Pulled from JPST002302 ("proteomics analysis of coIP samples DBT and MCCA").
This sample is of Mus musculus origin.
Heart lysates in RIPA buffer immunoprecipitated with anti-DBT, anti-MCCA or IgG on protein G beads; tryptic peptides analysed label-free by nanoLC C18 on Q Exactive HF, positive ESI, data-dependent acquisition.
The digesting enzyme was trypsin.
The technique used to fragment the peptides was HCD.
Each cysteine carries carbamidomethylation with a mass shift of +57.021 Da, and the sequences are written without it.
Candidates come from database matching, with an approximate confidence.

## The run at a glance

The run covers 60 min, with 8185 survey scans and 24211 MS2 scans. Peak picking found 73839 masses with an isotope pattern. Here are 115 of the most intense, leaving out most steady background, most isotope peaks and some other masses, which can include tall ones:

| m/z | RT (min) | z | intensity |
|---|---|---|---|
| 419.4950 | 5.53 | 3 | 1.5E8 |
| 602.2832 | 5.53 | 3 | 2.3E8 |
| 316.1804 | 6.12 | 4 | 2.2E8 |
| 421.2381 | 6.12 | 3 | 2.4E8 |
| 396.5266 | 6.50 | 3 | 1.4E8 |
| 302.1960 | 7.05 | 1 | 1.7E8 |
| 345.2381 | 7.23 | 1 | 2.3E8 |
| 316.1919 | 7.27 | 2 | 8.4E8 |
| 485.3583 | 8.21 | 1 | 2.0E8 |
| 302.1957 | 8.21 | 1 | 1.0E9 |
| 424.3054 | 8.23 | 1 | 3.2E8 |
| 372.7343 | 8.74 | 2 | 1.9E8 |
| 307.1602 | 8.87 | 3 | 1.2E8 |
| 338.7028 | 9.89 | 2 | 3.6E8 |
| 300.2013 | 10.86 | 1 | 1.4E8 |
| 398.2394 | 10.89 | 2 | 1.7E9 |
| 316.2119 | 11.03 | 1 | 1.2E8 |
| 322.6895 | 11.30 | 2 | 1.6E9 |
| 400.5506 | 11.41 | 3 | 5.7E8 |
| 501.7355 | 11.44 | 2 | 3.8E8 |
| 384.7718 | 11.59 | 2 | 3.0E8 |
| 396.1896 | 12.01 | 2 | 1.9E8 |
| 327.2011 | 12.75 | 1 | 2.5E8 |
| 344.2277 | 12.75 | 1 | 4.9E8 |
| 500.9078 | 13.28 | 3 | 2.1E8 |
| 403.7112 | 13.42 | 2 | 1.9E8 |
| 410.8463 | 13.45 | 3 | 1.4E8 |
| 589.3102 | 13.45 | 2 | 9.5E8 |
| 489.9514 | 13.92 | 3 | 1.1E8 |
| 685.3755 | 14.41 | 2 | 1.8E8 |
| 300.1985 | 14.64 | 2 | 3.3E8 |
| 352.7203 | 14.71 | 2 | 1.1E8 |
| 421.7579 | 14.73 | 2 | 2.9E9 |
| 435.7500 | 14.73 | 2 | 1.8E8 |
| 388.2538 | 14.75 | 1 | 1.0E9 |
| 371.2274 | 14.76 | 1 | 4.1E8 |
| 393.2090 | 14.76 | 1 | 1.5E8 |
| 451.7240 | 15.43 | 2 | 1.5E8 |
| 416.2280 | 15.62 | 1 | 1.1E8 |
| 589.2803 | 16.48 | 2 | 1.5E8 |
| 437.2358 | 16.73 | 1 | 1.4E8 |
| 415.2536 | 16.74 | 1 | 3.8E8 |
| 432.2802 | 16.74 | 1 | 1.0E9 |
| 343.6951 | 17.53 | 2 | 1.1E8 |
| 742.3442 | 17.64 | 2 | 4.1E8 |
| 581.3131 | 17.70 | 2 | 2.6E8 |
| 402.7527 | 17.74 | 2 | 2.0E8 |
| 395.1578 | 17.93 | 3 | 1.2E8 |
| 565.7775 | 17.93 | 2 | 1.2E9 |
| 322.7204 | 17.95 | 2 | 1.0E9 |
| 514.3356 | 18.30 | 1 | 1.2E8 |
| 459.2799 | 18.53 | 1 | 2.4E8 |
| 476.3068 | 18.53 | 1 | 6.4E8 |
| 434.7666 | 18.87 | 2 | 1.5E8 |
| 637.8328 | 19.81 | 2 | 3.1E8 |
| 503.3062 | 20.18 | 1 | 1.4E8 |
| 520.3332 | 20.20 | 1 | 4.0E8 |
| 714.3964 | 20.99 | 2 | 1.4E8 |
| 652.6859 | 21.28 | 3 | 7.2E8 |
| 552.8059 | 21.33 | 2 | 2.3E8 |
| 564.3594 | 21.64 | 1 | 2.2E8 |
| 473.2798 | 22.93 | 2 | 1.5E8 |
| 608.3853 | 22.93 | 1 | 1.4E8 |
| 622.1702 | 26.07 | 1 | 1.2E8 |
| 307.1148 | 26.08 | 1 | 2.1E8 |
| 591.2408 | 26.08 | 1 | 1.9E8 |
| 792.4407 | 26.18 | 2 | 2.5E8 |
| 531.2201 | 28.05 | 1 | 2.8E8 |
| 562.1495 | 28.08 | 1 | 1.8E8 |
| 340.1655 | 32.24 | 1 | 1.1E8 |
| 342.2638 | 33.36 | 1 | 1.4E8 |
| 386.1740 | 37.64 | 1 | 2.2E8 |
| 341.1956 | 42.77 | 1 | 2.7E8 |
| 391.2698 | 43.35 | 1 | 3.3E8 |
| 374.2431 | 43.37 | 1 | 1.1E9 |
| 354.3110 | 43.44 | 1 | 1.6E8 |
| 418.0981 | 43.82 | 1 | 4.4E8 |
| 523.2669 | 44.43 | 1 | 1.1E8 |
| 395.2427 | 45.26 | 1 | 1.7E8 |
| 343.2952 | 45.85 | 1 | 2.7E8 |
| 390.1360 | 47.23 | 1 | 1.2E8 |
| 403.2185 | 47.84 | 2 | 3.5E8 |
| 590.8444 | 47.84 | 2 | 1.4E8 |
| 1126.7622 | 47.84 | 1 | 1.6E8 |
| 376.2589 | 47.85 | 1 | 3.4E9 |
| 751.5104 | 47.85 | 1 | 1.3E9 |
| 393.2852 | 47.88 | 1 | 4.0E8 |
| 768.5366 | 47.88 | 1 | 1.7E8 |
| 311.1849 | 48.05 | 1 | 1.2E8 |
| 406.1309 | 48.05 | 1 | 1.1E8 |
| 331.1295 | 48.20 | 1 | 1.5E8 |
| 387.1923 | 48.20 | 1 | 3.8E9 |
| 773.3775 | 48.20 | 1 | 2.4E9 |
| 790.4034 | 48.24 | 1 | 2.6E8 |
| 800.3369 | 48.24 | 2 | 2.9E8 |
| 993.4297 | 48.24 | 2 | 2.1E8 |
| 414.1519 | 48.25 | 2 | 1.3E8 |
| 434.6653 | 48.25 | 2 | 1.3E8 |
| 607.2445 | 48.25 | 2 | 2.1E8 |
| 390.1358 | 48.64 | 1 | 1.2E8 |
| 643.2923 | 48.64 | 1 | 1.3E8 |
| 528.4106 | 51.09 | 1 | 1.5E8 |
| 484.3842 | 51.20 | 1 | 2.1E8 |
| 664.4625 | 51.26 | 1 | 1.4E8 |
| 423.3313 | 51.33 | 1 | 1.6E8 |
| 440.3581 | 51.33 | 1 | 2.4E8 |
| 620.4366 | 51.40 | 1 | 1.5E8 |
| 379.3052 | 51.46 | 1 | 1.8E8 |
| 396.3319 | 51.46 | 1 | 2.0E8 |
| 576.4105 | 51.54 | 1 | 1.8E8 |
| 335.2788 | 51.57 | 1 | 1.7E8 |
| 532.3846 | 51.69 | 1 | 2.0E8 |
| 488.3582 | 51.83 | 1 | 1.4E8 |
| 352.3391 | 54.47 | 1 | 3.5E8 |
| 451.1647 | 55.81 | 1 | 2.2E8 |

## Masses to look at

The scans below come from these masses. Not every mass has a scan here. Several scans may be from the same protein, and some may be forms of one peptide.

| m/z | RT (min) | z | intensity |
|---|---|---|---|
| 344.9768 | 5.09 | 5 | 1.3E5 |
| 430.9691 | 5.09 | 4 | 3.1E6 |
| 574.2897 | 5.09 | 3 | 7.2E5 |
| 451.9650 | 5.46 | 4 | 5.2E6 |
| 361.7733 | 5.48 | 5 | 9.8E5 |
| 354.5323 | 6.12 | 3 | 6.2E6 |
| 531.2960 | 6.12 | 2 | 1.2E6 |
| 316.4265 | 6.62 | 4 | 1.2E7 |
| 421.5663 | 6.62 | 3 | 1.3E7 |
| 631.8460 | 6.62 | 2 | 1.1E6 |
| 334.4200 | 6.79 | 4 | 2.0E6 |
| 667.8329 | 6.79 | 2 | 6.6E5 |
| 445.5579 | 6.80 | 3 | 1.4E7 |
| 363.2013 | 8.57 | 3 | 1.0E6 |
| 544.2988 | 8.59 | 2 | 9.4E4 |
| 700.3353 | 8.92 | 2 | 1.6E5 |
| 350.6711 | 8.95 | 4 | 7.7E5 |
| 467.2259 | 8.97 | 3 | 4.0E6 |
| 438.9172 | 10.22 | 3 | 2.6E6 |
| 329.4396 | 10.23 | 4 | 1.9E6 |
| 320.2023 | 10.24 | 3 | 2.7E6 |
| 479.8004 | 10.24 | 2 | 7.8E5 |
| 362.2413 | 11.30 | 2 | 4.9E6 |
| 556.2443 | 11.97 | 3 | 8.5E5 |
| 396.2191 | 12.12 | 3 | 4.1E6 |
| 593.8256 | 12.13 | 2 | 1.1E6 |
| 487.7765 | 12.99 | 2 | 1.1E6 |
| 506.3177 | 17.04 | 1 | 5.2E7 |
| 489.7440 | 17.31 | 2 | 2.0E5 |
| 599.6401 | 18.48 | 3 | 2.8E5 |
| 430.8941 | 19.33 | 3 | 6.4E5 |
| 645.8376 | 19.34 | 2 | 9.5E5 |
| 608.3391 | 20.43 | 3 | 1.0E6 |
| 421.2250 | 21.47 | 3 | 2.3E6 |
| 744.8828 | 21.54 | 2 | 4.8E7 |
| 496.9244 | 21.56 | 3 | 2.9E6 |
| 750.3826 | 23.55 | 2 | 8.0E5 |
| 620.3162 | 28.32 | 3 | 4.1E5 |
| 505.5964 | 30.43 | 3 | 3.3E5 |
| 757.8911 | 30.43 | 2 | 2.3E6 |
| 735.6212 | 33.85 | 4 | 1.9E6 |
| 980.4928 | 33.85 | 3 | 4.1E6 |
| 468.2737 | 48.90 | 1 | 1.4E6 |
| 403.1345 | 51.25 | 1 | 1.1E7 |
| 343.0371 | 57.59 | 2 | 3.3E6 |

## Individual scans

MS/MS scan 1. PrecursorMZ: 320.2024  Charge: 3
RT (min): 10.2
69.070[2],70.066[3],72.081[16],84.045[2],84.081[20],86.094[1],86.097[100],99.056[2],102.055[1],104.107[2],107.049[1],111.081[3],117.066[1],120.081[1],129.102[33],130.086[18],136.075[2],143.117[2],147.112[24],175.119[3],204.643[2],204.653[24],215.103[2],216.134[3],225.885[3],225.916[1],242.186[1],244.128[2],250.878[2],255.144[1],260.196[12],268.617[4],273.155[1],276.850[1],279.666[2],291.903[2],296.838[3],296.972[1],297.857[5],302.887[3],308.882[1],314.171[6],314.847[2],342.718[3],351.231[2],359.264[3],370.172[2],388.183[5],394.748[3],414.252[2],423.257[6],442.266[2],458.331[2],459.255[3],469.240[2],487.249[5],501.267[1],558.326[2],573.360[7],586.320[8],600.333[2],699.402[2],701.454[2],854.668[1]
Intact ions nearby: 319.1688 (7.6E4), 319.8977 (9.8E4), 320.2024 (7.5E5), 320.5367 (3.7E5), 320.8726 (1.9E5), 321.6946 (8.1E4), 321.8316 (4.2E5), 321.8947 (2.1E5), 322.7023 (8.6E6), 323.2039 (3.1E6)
Assignments: 147.112: y1 | 260.196: y2 | 359.264: y3 | 458.331: y4 | 573.360: y5 | 701.454: y6 | 351.231: y6++ | 394.748: y7++ | 423.257: y8++ | 501.267: b5 | 600.333: b6 | 699.402: b7 | 129.102: y1-H2O | 130.086: y1-NH3 | 242.186: y2-H2O | 342.718: y6-NH3++ | 414.252: y8-H2O++ | 143.117: a2 | 215.103: int. DV | 216.134: int. SK | 244.128: int. KD | 255.144: int. GSK-H2O | 273.155: int. GSK | 314.171: int. DVV | 388.183: int. GSKD | 442.266: int. KDVV | 72.081: immonium V | 84.081: immonium K-NH3 | 86.097: immonium L/I
Best hit: LGSKDVVIK
Est. probability: 0.99
Source protein: Succinate--CoA ligase [ADP-forming] subunit beta, mitochondrial (Sucla2, Q9Z2I9)

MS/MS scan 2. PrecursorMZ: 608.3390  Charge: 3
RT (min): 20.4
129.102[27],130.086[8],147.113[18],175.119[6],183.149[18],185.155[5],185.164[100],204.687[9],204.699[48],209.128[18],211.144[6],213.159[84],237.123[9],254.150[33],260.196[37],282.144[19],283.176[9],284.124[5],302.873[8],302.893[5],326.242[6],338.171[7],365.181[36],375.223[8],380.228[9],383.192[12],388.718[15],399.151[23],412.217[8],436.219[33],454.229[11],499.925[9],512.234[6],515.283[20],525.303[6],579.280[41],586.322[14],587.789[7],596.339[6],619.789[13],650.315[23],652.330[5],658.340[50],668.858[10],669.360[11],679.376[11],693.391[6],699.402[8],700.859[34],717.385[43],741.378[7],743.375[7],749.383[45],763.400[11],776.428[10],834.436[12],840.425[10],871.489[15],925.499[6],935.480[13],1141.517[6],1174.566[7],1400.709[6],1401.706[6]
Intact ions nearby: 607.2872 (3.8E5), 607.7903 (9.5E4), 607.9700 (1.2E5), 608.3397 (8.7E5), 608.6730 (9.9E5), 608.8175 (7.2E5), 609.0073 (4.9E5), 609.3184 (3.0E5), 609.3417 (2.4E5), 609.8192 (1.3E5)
Assignments: 147.113: y1 | 260.196: y2 | 375.223: y3 | 658.340: y6 | 652.330: y12++ | 1400.709: y13 | 700.859: y13++ | 749.383: y14++ | 499.925: y14+++ | 213.159: b2 | 326.242: b3 | 129.102: y1-H2O | 130.086: y1-NH3 | 741.378: y7-CH4SO | 925.499: y9-CH4SO | 668.858: y13-CH4SO++ | 717.385: y14-CH4SO++ | 185.164: a2 | 283.176: int. PGK | 284.124: int. PGE | 380.228: int. PPGK | 399.151: int. PGED | 412.217: int. PGKE | 512.234: int. PGEDL | 525.303: int. PGKEL | 596.339: int. PGKELA | 669.360: y13-CH4SO++ iso1 | 1401.706: y13 iso1
Best hit: VILPPGKELAM(+15.99)PGEDLK
Est. probability: 0.99
Source protein: Elongation factor Tu, mitochondrial (Tufm, Q8BFR5)

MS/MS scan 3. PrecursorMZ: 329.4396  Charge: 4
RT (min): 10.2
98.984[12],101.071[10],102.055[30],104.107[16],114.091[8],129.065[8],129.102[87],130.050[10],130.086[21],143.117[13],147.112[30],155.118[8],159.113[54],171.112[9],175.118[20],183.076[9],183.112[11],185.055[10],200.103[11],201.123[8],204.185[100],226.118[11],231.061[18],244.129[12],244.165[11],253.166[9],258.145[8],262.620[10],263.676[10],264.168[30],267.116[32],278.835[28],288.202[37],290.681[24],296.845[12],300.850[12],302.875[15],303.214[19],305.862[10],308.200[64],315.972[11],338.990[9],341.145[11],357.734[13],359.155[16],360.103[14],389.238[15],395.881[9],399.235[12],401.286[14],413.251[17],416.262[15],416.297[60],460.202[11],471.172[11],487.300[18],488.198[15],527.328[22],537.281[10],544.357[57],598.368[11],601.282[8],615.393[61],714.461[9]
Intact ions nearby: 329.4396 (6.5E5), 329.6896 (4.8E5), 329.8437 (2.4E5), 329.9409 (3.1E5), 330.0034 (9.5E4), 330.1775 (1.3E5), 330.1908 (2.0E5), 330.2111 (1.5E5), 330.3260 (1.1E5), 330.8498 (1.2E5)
Assignments: 147.112: y1 | 303.214: y2 | 416.297: y3 | 544.357: y4 | 615.393: y5 | 308.200: y5++ | 714.461: y6 | 357.734: y6++ | 537.281: y9++ | 601.282: b5 | 129.102: y1-H2O | 130.086: y1-NH3 | 527.328: y4-NH3 | 264.168: y4-NH3++ | 598.368: y5-NH3 | 413.251: y7-H2O++ | 359.155: int. KDD | 360.103: int. DDE | 488.198: int. KDDE | 101.071: immonium Q | 102.055: immonium E
Best hit: LKDDEVAQLRK
Est. probability: 0.99
Source protein: L-lactate dehydrogenase B chain (Ldhb, P16125)

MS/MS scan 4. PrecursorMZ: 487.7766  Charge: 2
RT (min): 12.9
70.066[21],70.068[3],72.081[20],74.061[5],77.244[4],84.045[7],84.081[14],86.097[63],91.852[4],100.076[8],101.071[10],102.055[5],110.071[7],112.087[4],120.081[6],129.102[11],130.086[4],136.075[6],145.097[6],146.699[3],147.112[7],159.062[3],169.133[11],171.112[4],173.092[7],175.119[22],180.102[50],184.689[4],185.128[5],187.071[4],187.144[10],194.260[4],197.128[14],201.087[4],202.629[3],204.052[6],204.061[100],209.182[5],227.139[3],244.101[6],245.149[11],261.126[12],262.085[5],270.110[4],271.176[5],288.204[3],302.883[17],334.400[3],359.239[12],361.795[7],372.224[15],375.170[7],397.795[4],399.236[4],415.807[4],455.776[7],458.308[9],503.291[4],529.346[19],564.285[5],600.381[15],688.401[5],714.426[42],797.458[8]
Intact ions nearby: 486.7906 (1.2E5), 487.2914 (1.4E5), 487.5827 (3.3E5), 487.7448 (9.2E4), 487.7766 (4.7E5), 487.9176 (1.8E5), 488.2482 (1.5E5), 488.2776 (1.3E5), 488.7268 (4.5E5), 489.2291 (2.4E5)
Assignments: 175.119: y1 | 288.204: y2 | 359.239: y3 | 458.308: y4 | 529.346: y5 | 600.381: y6 | 714.426: y7 | 261.126: b2 | 375.170: b3 | 271.176: y2-NH3 | 797.458: y8-CH4SO | 197.128: b2-CH4SO | 455.776: p-CH4SO++ | 72.081: immonium V | 86.097: immonium L/I | 112.087: immonium R-NH3
Best hit: LM(+15.99)NAAVALR
Est. probability: 0.99
Source protein: L-threonine aldolase (Tha1, Q6XPS7)

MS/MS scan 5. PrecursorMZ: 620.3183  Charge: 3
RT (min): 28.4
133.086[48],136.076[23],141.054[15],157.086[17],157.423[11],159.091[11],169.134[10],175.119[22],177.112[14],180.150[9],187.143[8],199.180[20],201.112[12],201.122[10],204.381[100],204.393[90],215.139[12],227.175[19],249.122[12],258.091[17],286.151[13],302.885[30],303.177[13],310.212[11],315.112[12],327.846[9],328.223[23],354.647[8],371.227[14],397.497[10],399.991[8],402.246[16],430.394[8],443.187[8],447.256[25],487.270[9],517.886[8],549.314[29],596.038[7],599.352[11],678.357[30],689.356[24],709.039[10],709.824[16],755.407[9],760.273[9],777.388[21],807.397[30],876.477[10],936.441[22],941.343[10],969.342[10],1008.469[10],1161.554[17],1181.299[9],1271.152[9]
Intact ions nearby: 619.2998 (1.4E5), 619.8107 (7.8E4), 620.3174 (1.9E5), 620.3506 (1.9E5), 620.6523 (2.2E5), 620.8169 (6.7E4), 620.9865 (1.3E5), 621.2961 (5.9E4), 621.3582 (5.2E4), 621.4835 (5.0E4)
Assignments: 175.119: y1 | 303.177: y2 | 402.246: y3 | 549.314: y4 | 678.357: y5 | 807.397: y6 | 936.441: y7 | 1161.554: y10 | 709.824: y12++ | 227.175: b2 | 328.223: b3 | 755.407: b7 | 286.151: y2-NH3 | 310.212: b3-H2O | 199.180: a2 | 315.112: int. PCG
Best hit: LLTLPCGPAEEEFVQR
Est. probability: 0.99
Source protein: Small ribosomal subunit protein uS9m (Mrps9, Q9D7N3)

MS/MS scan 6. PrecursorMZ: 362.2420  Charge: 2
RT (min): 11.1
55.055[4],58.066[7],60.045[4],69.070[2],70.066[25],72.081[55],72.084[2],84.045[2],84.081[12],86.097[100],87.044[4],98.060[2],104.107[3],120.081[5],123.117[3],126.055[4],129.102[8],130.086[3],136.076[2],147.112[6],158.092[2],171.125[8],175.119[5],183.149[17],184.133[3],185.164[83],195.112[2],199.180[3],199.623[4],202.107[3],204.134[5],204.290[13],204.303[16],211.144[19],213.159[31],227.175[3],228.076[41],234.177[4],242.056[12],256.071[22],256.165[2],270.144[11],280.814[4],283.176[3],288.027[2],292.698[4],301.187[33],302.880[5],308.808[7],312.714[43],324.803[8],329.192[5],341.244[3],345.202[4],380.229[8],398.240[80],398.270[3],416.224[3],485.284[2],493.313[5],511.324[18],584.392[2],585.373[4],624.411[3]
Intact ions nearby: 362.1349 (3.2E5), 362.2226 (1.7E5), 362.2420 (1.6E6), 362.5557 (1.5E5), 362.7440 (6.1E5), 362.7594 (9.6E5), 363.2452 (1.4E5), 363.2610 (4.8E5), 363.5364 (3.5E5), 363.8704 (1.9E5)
Compared with scan 2, the neutral mass is about 1099.53 Da lighter. Recurring here: scan 2's b2 and y1. Shifted by that mass, divided by the ion's charge: that scan's y13 to 301.187 (y3 here), y14++ to 199.623 (y4++ here).
Assignments: 147.112: y1 | 204.134: y2 | 301.187: y3 | 398.240: y4 | 199.623: y4++ | 511.324: y5 | 256.165: y5++ | 624.411: y6 | 213.159: b2 | 129.102: y1-H2O | 130.086: y1-NH3 | 283.176: y3-H2O | 380.229: y4-H2O | 185.164: a2 | 183.149: int. LP-CO | 195.112: int. PP | 199.180: int. IL-CO | 211.144: int. LP | 227.175: int. IL | 70.066: immonium P | 72.081: immonium V | 84.081: immonium K-NH3 | 86.097: immonium L/I
Best hit: VILPPGK
Est. probability: 0.99
Source protein: Elongation factor Tu, mitochondrial (Tufm, Q8BFR5)

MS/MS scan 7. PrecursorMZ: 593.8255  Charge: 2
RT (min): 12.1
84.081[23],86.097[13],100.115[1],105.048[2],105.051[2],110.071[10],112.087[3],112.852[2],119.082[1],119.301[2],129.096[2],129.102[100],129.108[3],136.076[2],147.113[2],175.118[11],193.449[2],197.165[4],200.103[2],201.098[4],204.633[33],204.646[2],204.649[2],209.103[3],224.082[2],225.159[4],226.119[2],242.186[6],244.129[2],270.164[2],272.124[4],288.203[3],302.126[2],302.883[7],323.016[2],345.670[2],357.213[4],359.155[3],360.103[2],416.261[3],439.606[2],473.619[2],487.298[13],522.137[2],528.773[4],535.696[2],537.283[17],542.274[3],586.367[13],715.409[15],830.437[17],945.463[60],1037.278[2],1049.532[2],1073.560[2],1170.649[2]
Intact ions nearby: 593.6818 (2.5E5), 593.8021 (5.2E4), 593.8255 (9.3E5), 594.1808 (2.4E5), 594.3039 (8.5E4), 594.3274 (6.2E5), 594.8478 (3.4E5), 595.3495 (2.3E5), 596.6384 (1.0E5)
Against scan 3, the neutral mass is about 128.09 Da lighter. Shifted by that mass: scan 3's y2 to 175.118 (y1 here), y3 to 288.203 (y2 here), y4 to 416.261 (y3 here), y5 to 487.298 (y4 here), y6 to 586.367 (y5 here).
Assignments: 175.118: y1 | 288.203: y2 | 416.261: y3 | 487.298: y4 | 586.367: y5 | 715.409: y6 | 830.437: y7 | 945.463: y8 | 1073.560: y9 | 537.283: y9++ | 242.186: b2 | 357.213: b3 | 528.773: y9-NH3++ | 225.159: b2-NH3 | 200.103: int. AQ | 244.129: int. KD | 359.155: int. KDD | 360.103: int. DDE | 84.081: immonium K-NH3 | 86.097: immonium L/I | 112.087: immonium R-NH3
Best hit: LKDDEVAQLR
Est. probability: 0.99
Source protein: L-lactate dehydrogenase B chain (Ldhb, P16125)

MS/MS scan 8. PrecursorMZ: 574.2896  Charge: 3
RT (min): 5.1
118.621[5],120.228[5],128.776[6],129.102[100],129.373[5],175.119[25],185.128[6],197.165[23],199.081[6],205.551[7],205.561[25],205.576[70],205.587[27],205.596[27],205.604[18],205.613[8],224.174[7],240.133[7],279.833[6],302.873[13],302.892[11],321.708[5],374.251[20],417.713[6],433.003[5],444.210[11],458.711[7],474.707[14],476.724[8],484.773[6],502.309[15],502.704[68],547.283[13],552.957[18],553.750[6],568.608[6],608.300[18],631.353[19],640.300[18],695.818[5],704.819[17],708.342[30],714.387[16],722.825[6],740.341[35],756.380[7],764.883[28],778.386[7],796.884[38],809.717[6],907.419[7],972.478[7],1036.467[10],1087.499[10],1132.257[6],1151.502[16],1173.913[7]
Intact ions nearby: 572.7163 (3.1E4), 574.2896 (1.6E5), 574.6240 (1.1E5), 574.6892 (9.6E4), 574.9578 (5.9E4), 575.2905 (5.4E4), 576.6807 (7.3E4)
Assignments: 175.119: y1 | 374.251: y3 | 502.309: y4 | 631.353: y5 | 778.386: y6 | 907.419: y7 | 1036.467: y8 | 1151.502: y9 | 640.300: y10++ | 704.819: y11++ | 740.341: y12++ | 796.884: y13++ | 714.387: y6-CH4SO | 972.478: y8-CH4SO | 1087.499: y9-CH4SO | 608.300: y10-CH4SO++ | 695.818: y11-H2O++ | 708.342: y12-CH4SO++ | 764.883: y13-CH4SO++ | 224.174: b2-H2O | 552.957: p-CH4SO+++ | 568.608: p-NH3+++ | 444.210: int. AEKD
Best hit: KLAEKDEEM(+15.99)EQAKR
Est. probability: 0.99
Source protein: Myosin-6 (Myh6, Q02566) (or a close relative)

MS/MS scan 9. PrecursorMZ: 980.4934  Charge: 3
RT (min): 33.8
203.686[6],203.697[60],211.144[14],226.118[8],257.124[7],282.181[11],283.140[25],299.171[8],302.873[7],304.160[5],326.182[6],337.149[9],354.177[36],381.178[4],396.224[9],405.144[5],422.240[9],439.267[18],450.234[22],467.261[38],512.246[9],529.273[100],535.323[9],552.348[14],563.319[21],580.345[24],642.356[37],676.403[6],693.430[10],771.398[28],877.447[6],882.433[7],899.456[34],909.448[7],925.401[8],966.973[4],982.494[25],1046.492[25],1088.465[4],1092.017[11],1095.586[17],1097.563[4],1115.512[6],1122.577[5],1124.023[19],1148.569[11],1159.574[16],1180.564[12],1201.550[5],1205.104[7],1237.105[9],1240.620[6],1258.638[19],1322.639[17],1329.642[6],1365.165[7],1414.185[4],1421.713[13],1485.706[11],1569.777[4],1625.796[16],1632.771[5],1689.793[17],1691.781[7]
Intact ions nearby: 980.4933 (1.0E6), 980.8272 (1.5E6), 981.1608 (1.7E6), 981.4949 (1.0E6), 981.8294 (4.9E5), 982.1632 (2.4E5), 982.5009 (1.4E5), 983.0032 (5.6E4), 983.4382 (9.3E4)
Assignments: 304.160: y2 | 529.273: y4 | 642.356: y5 | 771.398: y6 | 899.456: y7 | 450.234: y7++ | 1046.492: y8 | 1159.574: y9 | 1322.639: y10 | 1485.706: y11 | 1632.771: y12 | 1689.793: y13 | 909.448: y14++ | 1124.023: y18++ | 1180.564: y19++ | 1237.105: y20++ | 1329.642: y22++ | 1365.165: y23++ | 211.144: b2 | 282.181: b3 | 396.224: b4 | 467.261: b5 | 580.345: b6 | 693.430: b7 | 1122.577: b11 | 512.246: y4-NH3 | 882.433: y7-NH3 | 982.494: y8-CH4SO | 1095.586: y9-CH4SO | 1258.638: y10-CH4SO | 1421.713: y11-CH4SO | 1625.796: y13-CH4SO | 877.447: y14-CH4SO++ | 1092.017: y18-CH4SO++ | 1115.512: y18-NH3++ | 1148.569: y19-CH4SO++ | 1205.104: y20-CH4SO++ | 563.319: b6-NH3 | 676.403: b7-NH3 | 439.267: a5 | 552.348: a6 | 226.118: int. PQ | 257.124: int. ANA | 283.140: int. PAN | 299.171: int. NAL | 354.177: int. PANA | 405.144: int. M(+15.99)QE
Best hit: LPANALLGEENKGFYYLM(+15.99)QELPQER
Est. probability: 0.99
Source protein: Long-chain specific acyl-CoA dehydrogenase, mitochondrial (Acadl, P51174)

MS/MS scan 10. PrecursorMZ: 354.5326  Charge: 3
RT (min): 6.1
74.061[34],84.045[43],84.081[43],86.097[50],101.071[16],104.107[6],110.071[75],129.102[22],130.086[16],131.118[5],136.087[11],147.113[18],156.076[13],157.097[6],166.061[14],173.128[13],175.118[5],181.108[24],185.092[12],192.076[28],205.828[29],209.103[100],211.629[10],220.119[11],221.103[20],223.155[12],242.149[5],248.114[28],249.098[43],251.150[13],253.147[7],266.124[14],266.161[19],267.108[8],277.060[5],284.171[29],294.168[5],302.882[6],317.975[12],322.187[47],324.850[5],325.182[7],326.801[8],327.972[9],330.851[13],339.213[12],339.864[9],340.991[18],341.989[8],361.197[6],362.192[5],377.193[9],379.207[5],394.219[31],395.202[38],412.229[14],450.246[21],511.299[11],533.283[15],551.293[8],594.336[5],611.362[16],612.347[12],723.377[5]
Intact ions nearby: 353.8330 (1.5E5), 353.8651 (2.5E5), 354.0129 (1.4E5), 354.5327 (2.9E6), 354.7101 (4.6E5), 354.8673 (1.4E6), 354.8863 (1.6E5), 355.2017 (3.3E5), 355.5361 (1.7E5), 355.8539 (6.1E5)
Assignments: 147.113: y1 | 74.061: y1++ | 284.171: y2 | 412.229: y3 | 511.299: y4 | 612.347: y5 | 330.851: y8+++ | 209.103: b2 | 322.187: b3 | 450.246: b4 | 551.293: b5 | 129.102: y1-H2O | 130.086: y1-NH3 | 266.161: y2-H2O | 394.219: y3-H2O | 395.202: y3-NH3 | 594.336: y5-H2O | 723.377: y6-NH3 | 362.192: y6-NH3++ | 533.283: b5-H2O | 181.108: a2 | 223.155: int. HI-CO | 242.149: int. IQ | 251.150: int. HI | 266.124: int. QH | 379.207: int. HIQ | 84.045: immonium Q-NH3 | 84.081: immonium K-NH3 | 86.097: immonium L/I | 101.071: immonium Q | 110.071: immonium H
Best hit: AHIQTVQHK
Est. probability: 0.99
Source protein: Long-chain specific acyl-CoA dehydrogenase, mitochondrial (Acadl, P51174)

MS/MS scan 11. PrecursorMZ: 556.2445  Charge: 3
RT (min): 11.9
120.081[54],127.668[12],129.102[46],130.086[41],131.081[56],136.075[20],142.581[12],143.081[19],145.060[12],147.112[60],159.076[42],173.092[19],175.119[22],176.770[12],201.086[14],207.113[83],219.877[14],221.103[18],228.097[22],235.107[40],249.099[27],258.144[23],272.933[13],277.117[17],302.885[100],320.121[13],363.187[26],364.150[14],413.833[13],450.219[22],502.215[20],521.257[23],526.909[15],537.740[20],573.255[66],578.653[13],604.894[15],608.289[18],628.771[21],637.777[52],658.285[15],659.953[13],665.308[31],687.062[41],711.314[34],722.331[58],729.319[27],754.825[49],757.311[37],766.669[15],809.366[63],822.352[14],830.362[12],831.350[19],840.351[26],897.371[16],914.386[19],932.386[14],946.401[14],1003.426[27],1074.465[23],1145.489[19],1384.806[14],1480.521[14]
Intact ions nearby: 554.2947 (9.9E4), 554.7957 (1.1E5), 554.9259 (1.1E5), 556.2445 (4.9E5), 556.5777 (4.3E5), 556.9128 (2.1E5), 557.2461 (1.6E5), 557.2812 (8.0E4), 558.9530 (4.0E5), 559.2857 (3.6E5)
Assignments: nothing assigned
Best hit: no peptide assigned

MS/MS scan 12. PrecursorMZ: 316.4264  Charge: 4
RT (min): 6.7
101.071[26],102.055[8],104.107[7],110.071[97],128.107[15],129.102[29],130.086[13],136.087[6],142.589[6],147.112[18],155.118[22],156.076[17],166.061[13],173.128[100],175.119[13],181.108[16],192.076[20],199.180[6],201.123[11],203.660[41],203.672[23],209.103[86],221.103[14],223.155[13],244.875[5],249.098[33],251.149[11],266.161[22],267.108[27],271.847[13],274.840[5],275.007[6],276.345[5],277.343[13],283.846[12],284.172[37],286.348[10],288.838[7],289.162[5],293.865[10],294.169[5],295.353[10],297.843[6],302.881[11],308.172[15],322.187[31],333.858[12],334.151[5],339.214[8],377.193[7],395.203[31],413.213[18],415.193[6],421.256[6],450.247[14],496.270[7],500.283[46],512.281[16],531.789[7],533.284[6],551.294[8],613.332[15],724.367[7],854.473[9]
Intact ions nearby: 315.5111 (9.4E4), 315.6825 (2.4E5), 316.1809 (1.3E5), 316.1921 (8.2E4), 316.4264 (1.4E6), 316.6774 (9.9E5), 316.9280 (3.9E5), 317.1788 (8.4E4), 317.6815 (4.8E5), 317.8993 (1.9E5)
Compared with scan 10, the neutral mass is about 201.10 Da heavier. Recurring here: scan 10's y1 and y2. Moved by the same mass: that scan's y3 to 613.332 (y5 here).
Assignments: 147.112: y1 | 284.172: y2 | 142.589: y2++ | 413.213: y3 | 512.281: y4 | 613.332: y5 | 854.473: y7 | 496.270: y8++ | 531.789: y9++ | 201.123: b2 | 129.102: y1-H2O | 130.086: y1-NH3 | 266.161: y2-H2O | 395.203: y3-H2O | 724.367: y6-NH3 | 173.128: a2 | 308.172: int. VAH | 322.187: int. AHI | 421.256: int. VAHI | 450.247: int. AHIQ | 101.071: immonium Q | 110.071: immonium H
Best hit: TVAHIQTVQ(+0.98)HK
Est. probability: 0.99
Source protein: Long-chain specific acyl-CoA dehydrogenase, mitochondrial (Acadl, P51174)

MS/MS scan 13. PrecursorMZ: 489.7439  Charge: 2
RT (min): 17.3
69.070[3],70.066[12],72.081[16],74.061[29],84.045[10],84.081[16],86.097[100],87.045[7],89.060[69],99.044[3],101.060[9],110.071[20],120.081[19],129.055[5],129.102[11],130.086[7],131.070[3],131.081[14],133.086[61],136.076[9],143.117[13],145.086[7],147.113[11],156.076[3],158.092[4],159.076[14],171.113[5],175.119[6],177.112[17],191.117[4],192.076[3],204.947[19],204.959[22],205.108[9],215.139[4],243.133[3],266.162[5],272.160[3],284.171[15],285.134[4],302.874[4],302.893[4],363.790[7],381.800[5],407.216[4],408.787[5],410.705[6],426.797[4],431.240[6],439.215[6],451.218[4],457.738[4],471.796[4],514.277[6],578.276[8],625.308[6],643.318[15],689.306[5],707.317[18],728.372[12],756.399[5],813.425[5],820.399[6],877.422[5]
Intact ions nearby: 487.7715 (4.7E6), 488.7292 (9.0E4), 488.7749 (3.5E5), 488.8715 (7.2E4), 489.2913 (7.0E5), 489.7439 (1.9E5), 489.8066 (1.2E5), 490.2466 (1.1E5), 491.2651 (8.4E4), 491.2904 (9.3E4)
Assignments: 147.113: y1 | 284.171: y2 | 431.240: y3 | 578.276: y4 | 707.317: y5 | 820.399: y6 | 410.705: y6++ | 877.422: y7 | 439.215: y7++ | 159.076: b2 | 272.160: b3 | 129.102: y1-H2O | 130.086: y1-NH3 | 266.162: y2-H2O | 514.277: y4-CH4SO | 643.318: y5-CH4SO | 689.306: y5-H2O | 756.399: y6-CH4SO | 813.425: y7-CH4SO | 407.216: y7-CH4SO++ | 74.061: a1 | 131.081: a2 | 457.738: p-CH4SO++ | 84.045: immonium E-H2O | 84.081: immonium K-NH3 | 86.097: immonium L/I | 110.071: immonium H | 120.081: immonium F
Best hit: TGIEM(+15.99)FHK
Est. probability: 0.90
Source protein: Elongation factor Tu, mitochondrial (Tufm, Q8BFR5)

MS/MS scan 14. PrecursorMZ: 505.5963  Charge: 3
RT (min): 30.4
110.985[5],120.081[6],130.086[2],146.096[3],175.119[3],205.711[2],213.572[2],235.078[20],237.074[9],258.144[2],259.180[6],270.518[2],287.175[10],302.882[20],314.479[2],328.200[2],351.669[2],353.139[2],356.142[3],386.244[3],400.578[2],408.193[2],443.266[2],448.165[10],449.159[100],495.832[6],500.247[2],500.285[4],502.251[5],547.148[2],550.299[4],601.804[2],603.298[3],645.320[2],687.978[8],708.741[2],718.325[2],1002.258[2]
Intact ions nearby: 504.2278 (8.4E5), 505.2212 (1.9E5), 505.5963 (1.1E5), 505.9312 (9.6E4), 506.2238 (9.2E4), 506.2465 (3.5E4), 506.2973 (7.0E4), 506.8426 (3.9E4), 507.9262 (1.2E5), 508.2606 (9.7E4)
Assignments: 502.251: y4 | 603.298: y5 | 718.325: y6 | 408.193: y7++ | 287.175: b2 | 386.244: b3 | 443.266: b4 | 500.285: b5 | 130.086: y1-NH3 | 258.144: y2-H2O | 259.180: a2 | 120.081: immonium F
Best hit: (+26.02)-IFVGGLSPDTPEEK
Est. probability: 0.90
Source protein: Heterogeneous nuclear ribonucleoprotein D0 (Hnrnpd, Q60668)

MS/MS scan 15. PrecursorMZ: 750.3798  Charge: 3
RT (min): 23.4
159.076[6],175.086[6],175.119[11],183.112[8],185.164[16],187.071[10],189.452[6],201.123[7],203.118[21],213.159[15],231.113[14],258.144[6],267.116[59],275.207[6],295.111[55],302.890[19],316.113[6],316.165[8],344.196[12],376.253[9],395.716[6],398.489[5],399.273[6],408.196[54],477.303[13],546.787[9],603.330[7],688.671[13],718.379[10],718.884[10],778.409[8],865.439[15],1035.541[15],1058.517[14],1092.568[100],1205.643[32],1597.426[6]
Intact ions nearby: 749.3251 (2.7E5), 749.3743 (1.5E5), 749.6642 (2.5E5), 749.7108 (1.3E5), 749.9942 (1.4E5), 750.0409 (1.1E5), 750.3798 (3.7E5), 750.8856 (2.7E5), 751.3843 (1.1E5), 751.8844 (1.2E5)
Assignments: 175.119: y1 | 1092.568: y9 | 546.787: y9++ | 1205.643: y10 | 603.330: y10++ | 213.159: b2 | 185.164: a2
Best hit: VIEEQM(+15.99)EPALEKLSIMSER at M+1
Est. probability: 0.55
Also possible: other (0.45)
Source protein: Leucine-rich PPR motif-containing protein, mitochondrial (Lrpprc, Q6PB66), if the peptide is right

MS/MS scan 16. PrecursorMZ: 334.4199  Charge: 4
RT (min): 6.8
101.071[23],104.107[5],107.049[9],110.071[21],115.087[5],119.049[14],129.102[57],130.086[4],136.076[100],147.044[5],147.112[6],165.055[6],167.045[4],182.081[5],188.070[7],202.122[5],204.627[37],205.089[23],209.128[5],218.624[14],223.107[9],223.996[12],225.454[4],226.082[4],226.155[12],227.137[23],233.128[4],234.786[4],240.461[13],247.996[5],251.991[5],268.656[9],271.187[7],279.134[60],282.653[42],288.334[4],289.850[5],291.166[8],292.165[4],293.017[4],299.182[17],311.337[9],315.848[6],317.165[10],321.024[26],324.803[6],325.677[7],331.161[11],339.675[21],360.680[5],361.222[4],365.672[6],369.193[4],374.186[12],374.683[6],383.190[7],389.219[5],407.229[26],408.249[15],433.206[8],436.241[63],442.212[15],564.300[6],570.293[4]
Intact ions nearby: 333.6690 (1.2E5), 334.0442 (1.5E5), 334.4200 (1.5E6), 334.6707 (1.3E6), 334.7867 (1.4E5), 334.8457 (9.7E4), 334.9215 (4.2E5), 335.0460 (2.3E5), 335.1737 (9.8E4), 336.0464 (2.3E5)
Assignments: 182.081: y1 | 279.134: y2 | 407.229: y3 | 570.293: y4 | 299.182: b3 | 436.241: b4 | 218.624: b4++ | 564.300: b5 | 282.653: b5++ | 339.675: b6++ | 383.190: b7++ | 389.219: y3-H2O | 331.161: b6-NH3++ | 374.186: b7-H2O++ | 271.187: a3 | 408.249: a4 | 226.155: int. KP | 292.165: int. YK | 101.071: immonium Q | 110.071: immonium H | 136.076: immonium Y
Best hit: R(+28.03)GGHQNSYKPY
Est. probability: 0.85
Also possible: other (0.15)
Source protein: Heterogeneous nuclear ribonucleoprotein D0 (Hnrnpd, Q60668)

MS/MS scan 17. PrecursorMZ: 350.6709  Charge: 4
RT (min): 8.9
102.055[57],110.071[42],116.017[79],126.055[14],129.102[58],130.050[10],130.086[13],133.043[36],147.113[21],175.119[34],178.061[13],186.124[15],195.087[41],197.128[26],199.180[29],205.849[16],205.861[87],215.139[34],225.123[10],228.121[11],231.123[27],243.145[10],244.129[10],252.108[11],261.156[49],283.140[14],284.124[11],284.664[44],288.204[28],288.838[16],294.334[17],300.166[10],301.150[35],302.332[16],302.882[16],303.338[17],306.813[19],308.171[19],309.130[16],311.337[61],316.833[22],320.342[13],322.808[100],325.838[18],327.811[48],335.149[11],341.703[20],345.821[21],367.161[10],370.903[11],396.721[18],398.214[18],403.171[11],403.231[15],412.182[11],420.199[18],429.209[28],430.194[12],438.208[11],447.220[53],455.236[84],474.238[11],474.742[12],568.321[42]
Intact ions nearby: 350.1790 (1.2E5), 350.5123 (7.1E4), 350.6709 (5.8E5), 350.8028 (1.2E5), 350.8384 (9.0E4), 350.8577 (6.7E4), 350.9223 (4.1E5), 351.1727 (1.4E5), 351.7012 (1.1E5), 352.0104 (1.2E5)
Assignments: 147.113: y1 | 261.156: y2 | 398.214: y3 | 455.236: y4 | 228.121: y4++ | 568.321: y5 | 284.664: y5++ | 186.124: b2 | 301.150: b3 | 430.194: b4 | 129.102: y1-H2O | 130.086: y1-NH3 | 243.145: y2-H2O | 244.129: y2-NH3 | 438.208: y4-NH3 | 396.721: y7-H2O++ | 283.140: b3-H2O | 284.124: b3-NH3 | 412.182: b4-H2O | 308.171: int. LGH | 309.130: int. GHN | 102.055: immonium E | 110.071: immonium H | 133.043: immonium C(cam)
Best hit: KGDECELLGHNK
Est. probability: 0.99
Source protein: Elongation factor Tu, mitochondrial (Tufm, Q8BFR5)

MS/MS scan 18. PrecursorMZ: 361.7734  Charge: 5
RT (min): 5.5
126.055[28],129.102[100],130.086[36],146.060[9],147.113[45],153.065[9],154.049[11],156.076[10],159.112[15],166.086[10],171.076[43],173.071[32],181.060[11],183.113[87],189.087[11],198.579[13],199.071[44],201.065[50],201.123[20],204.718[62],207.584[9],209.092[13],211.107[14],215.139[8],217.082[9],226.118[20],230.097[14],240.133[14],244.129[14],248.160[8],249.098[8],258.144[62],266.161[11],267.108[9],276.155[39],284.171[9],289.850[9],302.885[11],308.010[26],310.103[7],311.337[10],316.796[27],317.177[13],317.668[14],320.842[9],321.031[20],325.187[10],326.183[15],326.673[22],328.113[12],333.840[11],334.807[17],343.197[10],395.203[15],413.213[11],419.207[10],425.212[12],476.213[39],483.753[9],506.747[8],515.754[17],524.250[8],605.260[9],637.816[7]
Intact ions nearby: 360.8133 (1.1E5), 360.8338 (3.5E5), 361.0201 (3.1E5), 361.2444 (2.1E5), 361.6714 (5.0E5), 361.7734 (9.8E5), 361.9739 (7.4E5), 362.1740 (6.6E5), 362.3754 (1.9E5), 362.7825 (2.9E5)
Assignments: 147.113: y1 | 284.171: y2 | 413.213: y3 | 515.754: y8++ | 425.212: y10+++ | 217.082: b2 | 129.102: y1-H2O | 130.086: y1-NH3 | 266.161: y2-H2O | 395.203: y3-H2O | 326.183: y5-H2O++ | 326.673: y5-NH3++ | 483.753: y8-CH4SO++ | 506.747: y8-H2O++ | 199.071: b2-H2O | 328.113: b3-H2O | 189.087: a2 | 343.197: int. VDK
Best hit: ESESVDKVM(+15.99)DQKEHK
Est. probability: 0.90
Source protein: Heterogeneous nuclear ribonucleoprotein D0 (Hnrnpd, Q60668)

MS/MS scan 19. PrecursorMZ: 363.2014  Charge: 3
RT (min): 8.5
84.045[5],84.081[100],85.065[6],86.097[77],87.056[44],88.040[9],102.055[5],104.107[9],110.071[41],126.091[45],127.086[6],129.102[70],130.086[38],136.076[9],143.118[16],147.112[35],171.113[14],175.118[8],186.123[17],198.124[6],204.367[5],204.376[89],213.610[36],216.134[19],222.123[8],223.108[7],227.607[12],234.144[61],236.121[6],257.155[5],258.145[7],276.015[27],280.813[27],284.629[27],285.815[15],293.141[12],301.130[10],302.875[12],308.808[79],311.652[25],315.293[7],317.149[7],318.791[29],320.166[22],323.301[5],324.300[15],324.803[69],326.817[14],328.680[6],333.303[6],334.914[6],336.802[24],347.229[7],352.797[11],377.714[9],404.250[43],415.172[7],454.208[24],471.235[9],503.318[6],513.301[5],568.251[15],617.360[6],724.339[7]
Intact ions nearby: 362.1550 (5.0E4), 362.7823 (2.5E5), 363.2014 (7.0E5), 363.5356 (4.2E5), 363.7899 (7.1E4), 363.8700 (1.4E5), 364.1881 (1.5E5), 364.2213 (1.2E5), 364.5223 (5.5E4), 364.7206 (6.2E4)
Assignments: 147.112: y1 | 234.144: y2 | 347.229: y3 | 404.250: y4 | 503.318: y5 | 617.360: y6 | 377.714: y7++ | 171.113: b1 | 471.235: b3 | 236.121: b3++ | 293.141: b4++ | 129.102: y1-H2O | 130.086: y1-NH3 | 216.134: y2-H2O | 317.149: b2-NH3 | 454.208: b3-NH3 | 227.607: b3-NH3++ | 568.251: b4-NH3 | 284.629: b4-NH3++ | 724.339: b6-NH3 | 143.118: a1 | 258.145: int. GLS | 415.172: int. YHN | 84.081: immonium K-NH3 | 86.097: immonium L/I | 87.056: immonium N | 110.071: immonium H | 136.076: immonium Y
Best hit: (+42.01)-KYHNVGLSK
Est. probability: 0.95
Source protein: Heterogeneous nuclear ribonucleoprotein D0 (Hnrnpd, Q60668)

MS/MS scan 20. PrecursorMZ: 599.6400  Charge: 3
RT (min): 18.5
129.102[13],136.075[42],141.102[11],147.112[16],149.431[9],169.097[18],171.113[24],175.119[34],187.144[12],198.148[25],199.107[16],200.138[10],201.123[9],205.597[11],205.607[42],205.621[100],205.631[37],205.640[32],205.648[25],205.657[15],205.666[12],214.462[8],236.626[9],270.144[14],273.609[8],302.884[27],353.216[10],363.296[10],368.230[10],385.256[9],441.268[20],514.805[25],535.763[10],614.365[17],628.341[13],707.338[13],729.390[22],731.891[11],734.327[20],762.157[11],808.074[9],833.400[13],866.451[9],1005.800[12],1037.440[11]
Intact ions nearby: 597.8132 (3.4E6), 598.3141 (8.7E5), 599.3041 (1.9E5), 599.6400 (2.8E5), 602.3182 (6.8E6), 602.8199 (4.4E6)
Assignments: nothing assigned
Best hit: no confident match

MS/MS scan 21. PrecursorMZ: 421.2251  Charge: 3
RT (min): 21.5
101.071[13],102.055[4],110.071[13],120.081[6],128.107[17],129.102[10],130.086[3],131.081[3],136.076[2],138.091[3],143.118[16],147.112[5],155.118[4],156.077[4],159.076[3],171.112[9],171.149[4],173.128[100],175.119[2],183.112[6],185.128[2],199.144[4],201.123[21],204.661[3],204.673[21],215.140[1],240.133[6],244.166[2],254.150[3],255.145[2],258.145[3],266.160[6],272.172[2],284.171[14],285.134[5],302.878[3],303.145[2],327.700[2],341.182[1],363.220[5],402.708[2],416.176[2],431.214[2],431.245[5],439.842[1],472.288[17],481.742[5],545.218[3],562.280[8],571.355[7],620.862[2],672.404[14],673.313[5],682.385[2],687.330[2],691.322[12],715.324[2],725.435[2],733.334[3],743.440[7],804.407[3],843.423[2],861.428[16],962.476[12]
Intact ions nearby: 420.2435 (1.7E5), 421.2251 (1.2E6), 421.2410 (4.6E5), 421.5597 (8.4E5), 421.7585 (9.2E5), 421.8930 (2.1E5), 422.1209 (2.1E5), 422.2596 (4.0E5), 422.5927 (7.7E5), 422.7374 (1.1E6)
Compared with scan 13, the neutral mass is about 283.18 Da heavier. Shared peaks include that scan's y1, y2 and y3.
Assignments: 147.112: y1 | 284.171: y2 | 431.245: y3 | 562.280: y4 | 691.322: y5 | 804.407: y6 | 402.708: y6++ | 861.428: y7 | 431.214: y7++ | 962.476: y8 | 481.742: y8++ | 201.123: b2 | 129.102: y1-H2O | 130.086: y1-NH3 | 266.160: y2-H2O | 673.313: y5-H2O | 843.423: y7-H2O | 183.112: b2-H2O | 173.128: a2 | 131.081: int. TG-CO | 143.118: int. GI-CO | 159.076: int. TG | 171.112: int. GI | 171.149: int. VV-CO | 199.144: int. VV | 240.133: int. VTG-H2O | 258.145: int. VTG | 285.134: int. FH | 416.176: int. MFH | 545.218: int. EMFH | 102.055: immonium E | 110.071: immonium H | 120.081: immonium F
Best hit: TVVTGIEMFHK
Est. probability: 0.99
Source protein: Elongation factor Tu, mitochondrial (Tufm, Q8BFR5)

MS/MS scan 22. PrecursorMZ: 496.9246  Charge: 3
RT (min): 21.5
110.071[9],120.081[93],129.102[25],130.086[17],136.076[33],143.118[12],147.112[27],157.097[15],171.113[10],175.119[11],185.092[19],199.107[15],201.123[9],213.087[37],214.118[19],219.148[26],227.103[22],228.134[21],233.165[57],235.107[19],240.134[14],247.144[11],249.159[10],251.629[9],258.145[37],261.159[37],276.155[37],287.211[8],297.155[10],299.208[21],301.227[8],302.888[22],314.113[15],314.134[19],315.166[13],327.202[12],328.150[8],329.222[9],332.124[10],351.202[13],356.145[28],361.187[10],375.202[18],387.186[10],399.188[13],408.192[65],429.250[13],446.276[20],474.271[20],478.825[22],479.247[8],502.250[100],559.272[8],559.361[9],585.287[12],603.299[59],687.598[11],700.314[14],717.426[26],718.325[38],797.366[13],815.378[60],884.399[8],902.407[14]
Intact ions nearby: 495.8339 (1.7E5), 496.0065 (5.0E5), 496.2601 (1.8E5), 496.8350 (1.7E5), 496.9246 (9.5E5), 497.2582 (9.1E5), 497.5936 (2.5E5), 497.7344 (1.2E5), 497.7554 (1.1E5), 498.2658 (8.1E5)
Compared with scan 14, this peptide measures about 26.02 Da lighter. The peaks in common include that scan's y4, y5, y6 and y7++. Shifted by that mass: scan 14's b2 to 261.159, b5 to 474.271.
Assignments: 147.112: y1 | 276.155: y2 | 502.250: y4 | 251.629: y4++ | 603.299: y5 | 718.325: y6 | 815.378: y7 | 408.192: y7++ | 902.407: y8 | 261.159: b2 | 474.271: b5 | 129.102: y1-H2O | 130.086: y1-NH3 | 258.145: y2-H2O | 387.186: y3-H2O | 585.287: y5-H2O | 700.314: y6-H2O | 797.366: y7-H2O | 399.188: y7-H2O++ | 884.399: y8-H2O | 233.165: a2 | 446.276: a5 | 143.118: int. GL-CO | 157.097: int. VG | 171.113: int. GL | 185.092: int. SP | 199.107: int. TP | 201.123: int. LS | 213.087: int. PD | 214.118: int. VGG | 219.148: int. FV-CO | 227.103: int. PE | 228.134: int. GGL | 247.144: int. FV | 314.134: int. PDT | 315.166: int. GGLS | 327.202: int. VGGL | 328.150: int. TPE | 356.145: int. PEE | 361.187: int. FVGG | 120.081: immonium F
Best hit: IFVGGLSPDTPEEK
Est. probability: 0.99
Source protein: Heterogeneous nuclear ribonucleoprotein D0 (Hnrnpd, Q60668)

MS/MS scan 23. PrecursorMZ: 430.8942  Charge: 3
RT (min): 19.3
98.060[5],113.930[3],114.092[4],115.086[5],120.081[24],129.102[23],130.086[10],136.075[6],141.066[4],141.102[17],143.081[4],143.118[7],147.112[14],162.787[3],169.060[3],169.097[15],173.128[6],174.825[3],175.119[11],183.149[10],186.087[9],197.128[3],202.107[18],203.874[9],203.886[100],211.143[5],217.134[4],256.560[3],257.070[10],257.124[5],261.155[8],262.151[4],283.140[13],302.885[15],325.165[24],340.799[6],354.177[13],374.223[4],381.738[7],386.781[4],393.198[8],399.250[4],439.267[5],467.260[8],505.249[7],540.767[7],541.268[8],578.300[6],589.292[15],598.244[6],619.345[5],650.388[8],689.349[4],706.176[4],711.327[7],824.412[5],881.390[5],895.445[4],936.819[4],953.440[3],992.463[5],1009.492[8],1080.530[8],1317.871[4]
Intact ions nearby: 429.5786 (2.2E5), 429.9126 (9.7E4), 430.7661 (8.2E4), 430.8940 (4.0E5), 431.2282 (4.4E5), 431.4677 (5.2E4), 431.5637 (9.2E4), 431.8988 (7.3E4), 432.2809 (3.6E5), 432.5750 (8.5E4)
Relative to scan 9, the neutral mass is about 1648.80 Da lighter. The peaks in common include that scan's b2 and b5. Shifted by that mass, divided by the ion's charge: that scan's y22++ to 505.249 (y9++ here), y23++ to 540.767 (y10++ here).
Assignments: 147.112: y1 | 261.155: y2 | 598.244: y5 | 711.327: y6 | 824.412: y7 | 895.445: y8 | 1009.492: y9 | 505.249: y9++ | 1080.530: y10 | 540.767: y10++ | 589.292: y11++ | 393.198: y11+++ | 211.143: b2 | 467.260: b5 | 129.102: y1-H2O | 130.086: y1-NH3 | 992.463: y9-NH3 | 183.149: a2 | 439.267: a5 | 257.124: int. ANA | 283.140: int. PAN | 354.177: int. PANA | 541.268: y10++ iso1
Best hit: LPANALLGEENK with a sodium ion in place of a proton (+21.982 Da) (unlocalised)
Est. probability: 0.90
Source protein: Long-chain specific acyl-CoA dehydrogenase, mitochondrial (Acadl, P51174)

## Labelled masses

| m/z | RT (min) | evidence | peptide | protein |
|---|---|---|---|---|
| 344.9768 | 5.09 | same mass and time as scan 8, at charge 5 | KLAEKDEEM(+15.99)EQAKR | Myh6 (or a close relative) |
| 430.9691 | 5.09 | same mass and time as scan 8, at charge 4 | KLAEKDEEM(+15.99)EQAKR | Myh6 (or a close relative) |
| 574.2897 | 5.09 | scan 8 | KLAEKDEEM(+15.99)EQAKR | Myh6 (or a close relative) |
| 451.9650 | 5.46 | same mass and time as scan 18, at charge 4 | ESESVDKVM(+15.99)DQKEHK | Hnrnpd |
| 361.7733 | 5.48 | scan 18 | ESESVDKVM(+15.99)DQKEHK | Hnrnpd |
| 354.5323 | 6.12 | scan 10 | AHIQTVQHK | Acadl |
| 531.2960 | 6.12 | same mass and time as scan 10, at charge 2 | AHIQTVQHK | Acadl |
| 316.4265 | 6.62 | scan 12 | TVAHIQTVQ(+0.98)HK | Acadl |
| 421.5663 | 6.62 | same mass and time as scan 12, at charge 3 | TVAHIQTVQ(+0.98)HK | Acadl |
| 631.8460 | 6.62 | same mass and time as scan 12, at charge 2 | TVAHIQTVQ(+0.98)HK | Acadl |
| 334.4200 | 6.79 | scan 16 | R(+28.03)GGHQNSYKPY | Hnrnpd |
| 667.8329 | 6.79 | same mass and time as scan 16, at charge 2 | R(+28.03)GGHQNSYKPY | Hnrnpd |
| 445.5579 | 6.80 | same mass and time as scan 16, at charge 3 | R(+28.03)GGHQNSYKPY | Hnrnpd |
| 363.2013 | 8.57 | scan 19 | (+42.01)-KYHNVGLSK | Hnrnpd |
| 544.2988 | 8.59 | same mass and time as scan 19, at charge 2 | (+42.01)-KYHNVGLSK | Hnrnpd |
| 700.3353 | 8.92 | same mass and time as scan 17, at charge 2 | KGDECELLGHNK | Tufm |
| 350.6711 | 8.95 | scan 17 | KGDECELLGHNK | Tufm |
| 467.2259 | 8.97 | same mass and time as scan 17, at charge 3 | KGDECELLGHNK | Tufm |
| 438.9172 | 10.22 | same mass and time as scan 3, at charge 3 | LKDDEVAQLRK | Ldhb |
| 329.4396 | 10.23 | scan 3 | LKDDEVAQLRK | Ldhb |
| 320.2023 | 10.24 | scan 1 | LGSKDVVIK | Sucla2 |
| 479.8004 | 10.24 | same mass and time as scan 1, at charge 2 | LGSKDVVIK | Sucla2 |
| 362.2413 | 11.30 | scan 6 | VILPPGK | Tufm |
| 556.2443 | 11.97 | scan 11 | unlabelled | - |
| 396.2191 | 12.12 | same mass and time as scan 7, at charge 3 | LKDDEVAQLR | Ldhb |
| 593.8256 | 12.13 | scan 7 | LKDDEVAQLR | Ldhb |
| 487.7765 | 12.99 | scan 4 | LM(+15.99)NAAVALR | Tha1 |
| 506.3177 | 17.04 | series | probably a PEG-type polymer or detergent, one of a series with steps of C2H4O | - |
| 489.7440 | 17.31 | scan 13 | TGIEM(+15.99)FHK | Tufm |
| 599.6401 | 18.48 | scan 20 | unlabelled | - |
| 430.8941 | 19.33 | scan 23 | LPANALLGEENK + a sodium ion in place of a proton (+21.982 Da) (site open) | Acadl |
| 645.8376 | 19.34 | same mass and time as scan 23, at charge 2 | LPANALLGEENK plus a sodium ion in place of a proton (+21.982 Da), site not determined | Acadl |
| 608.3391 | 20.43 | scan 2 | VILPPGKELAM(+15.99)PGEDLK | Tufm |
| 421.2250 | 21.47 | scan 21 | TVVTGIEMFHK | Tufm |
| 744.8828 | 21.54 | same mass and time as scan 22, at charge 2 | IFVGGLSPDTPEEK | Hnrnpd |
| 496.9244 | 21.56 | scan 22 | IFVGGLSPDTPEEK | Hnrnpd |
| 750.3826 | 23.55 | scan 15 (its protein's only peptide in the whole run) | VIEEQM(+15.99)EPALEKLSIMSER at M+1 (uncertain) | Lrpprc, if the peptide is right (rests on one peptide) |
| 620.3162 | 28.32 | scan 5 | LLTLPCGPAEEEFVQR | Mrps9 |
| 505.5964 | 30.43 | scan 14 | (+26.02)-IFVGGLSPDTPEEK | Hnrnpd |
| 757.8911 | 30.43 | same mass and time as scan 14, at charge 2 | (+26.02)-IFVGGLSPDTPEEK | Hnrnpd |
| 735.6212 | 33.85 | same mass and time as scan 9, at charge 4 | LPANALLGEENKGFYYLM(+15.99)QELPQER | Acadl |
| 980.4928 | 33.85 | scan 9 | LPANALLGEENKGFYYLM(+15.99)QELPQER | Acadl |
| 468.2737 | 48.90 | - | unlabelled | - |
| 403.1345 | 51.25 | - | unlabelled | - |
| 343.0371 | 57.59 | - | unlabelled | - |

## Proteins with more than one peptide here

- Scans 2, 6, 13, 17 and 21: 5 peptides of Elongation factor Tu, mitochondrial (Tufm, Q8BFR5). These scans cover residues 286-297, 301-311 and 389-405 of its 452 residues.
- Scans 3 and 7: 2 peptides of L-lactate dehydrogenase B chain (Ldhb, P16125). These scans cover residues 309-319 of its 334 residues.
- Scans 9, 10, 12 and 23: 4 peptides of Long-chain specific acyl-CoA dehydrogenase, mitochondrial (Acadl, P51174). These scans cover residues 268-292 and 323-333 of its 430 residues.
- Scans 14, 16, 18, 19 and 22: 4 peptides of Heterogeneous nuclear ribonucleoprotein D0 (Hnrnpd, Q60668). These scans cover residues 147-161, 184-197, 243-251 and 345-355 of its 355 residues.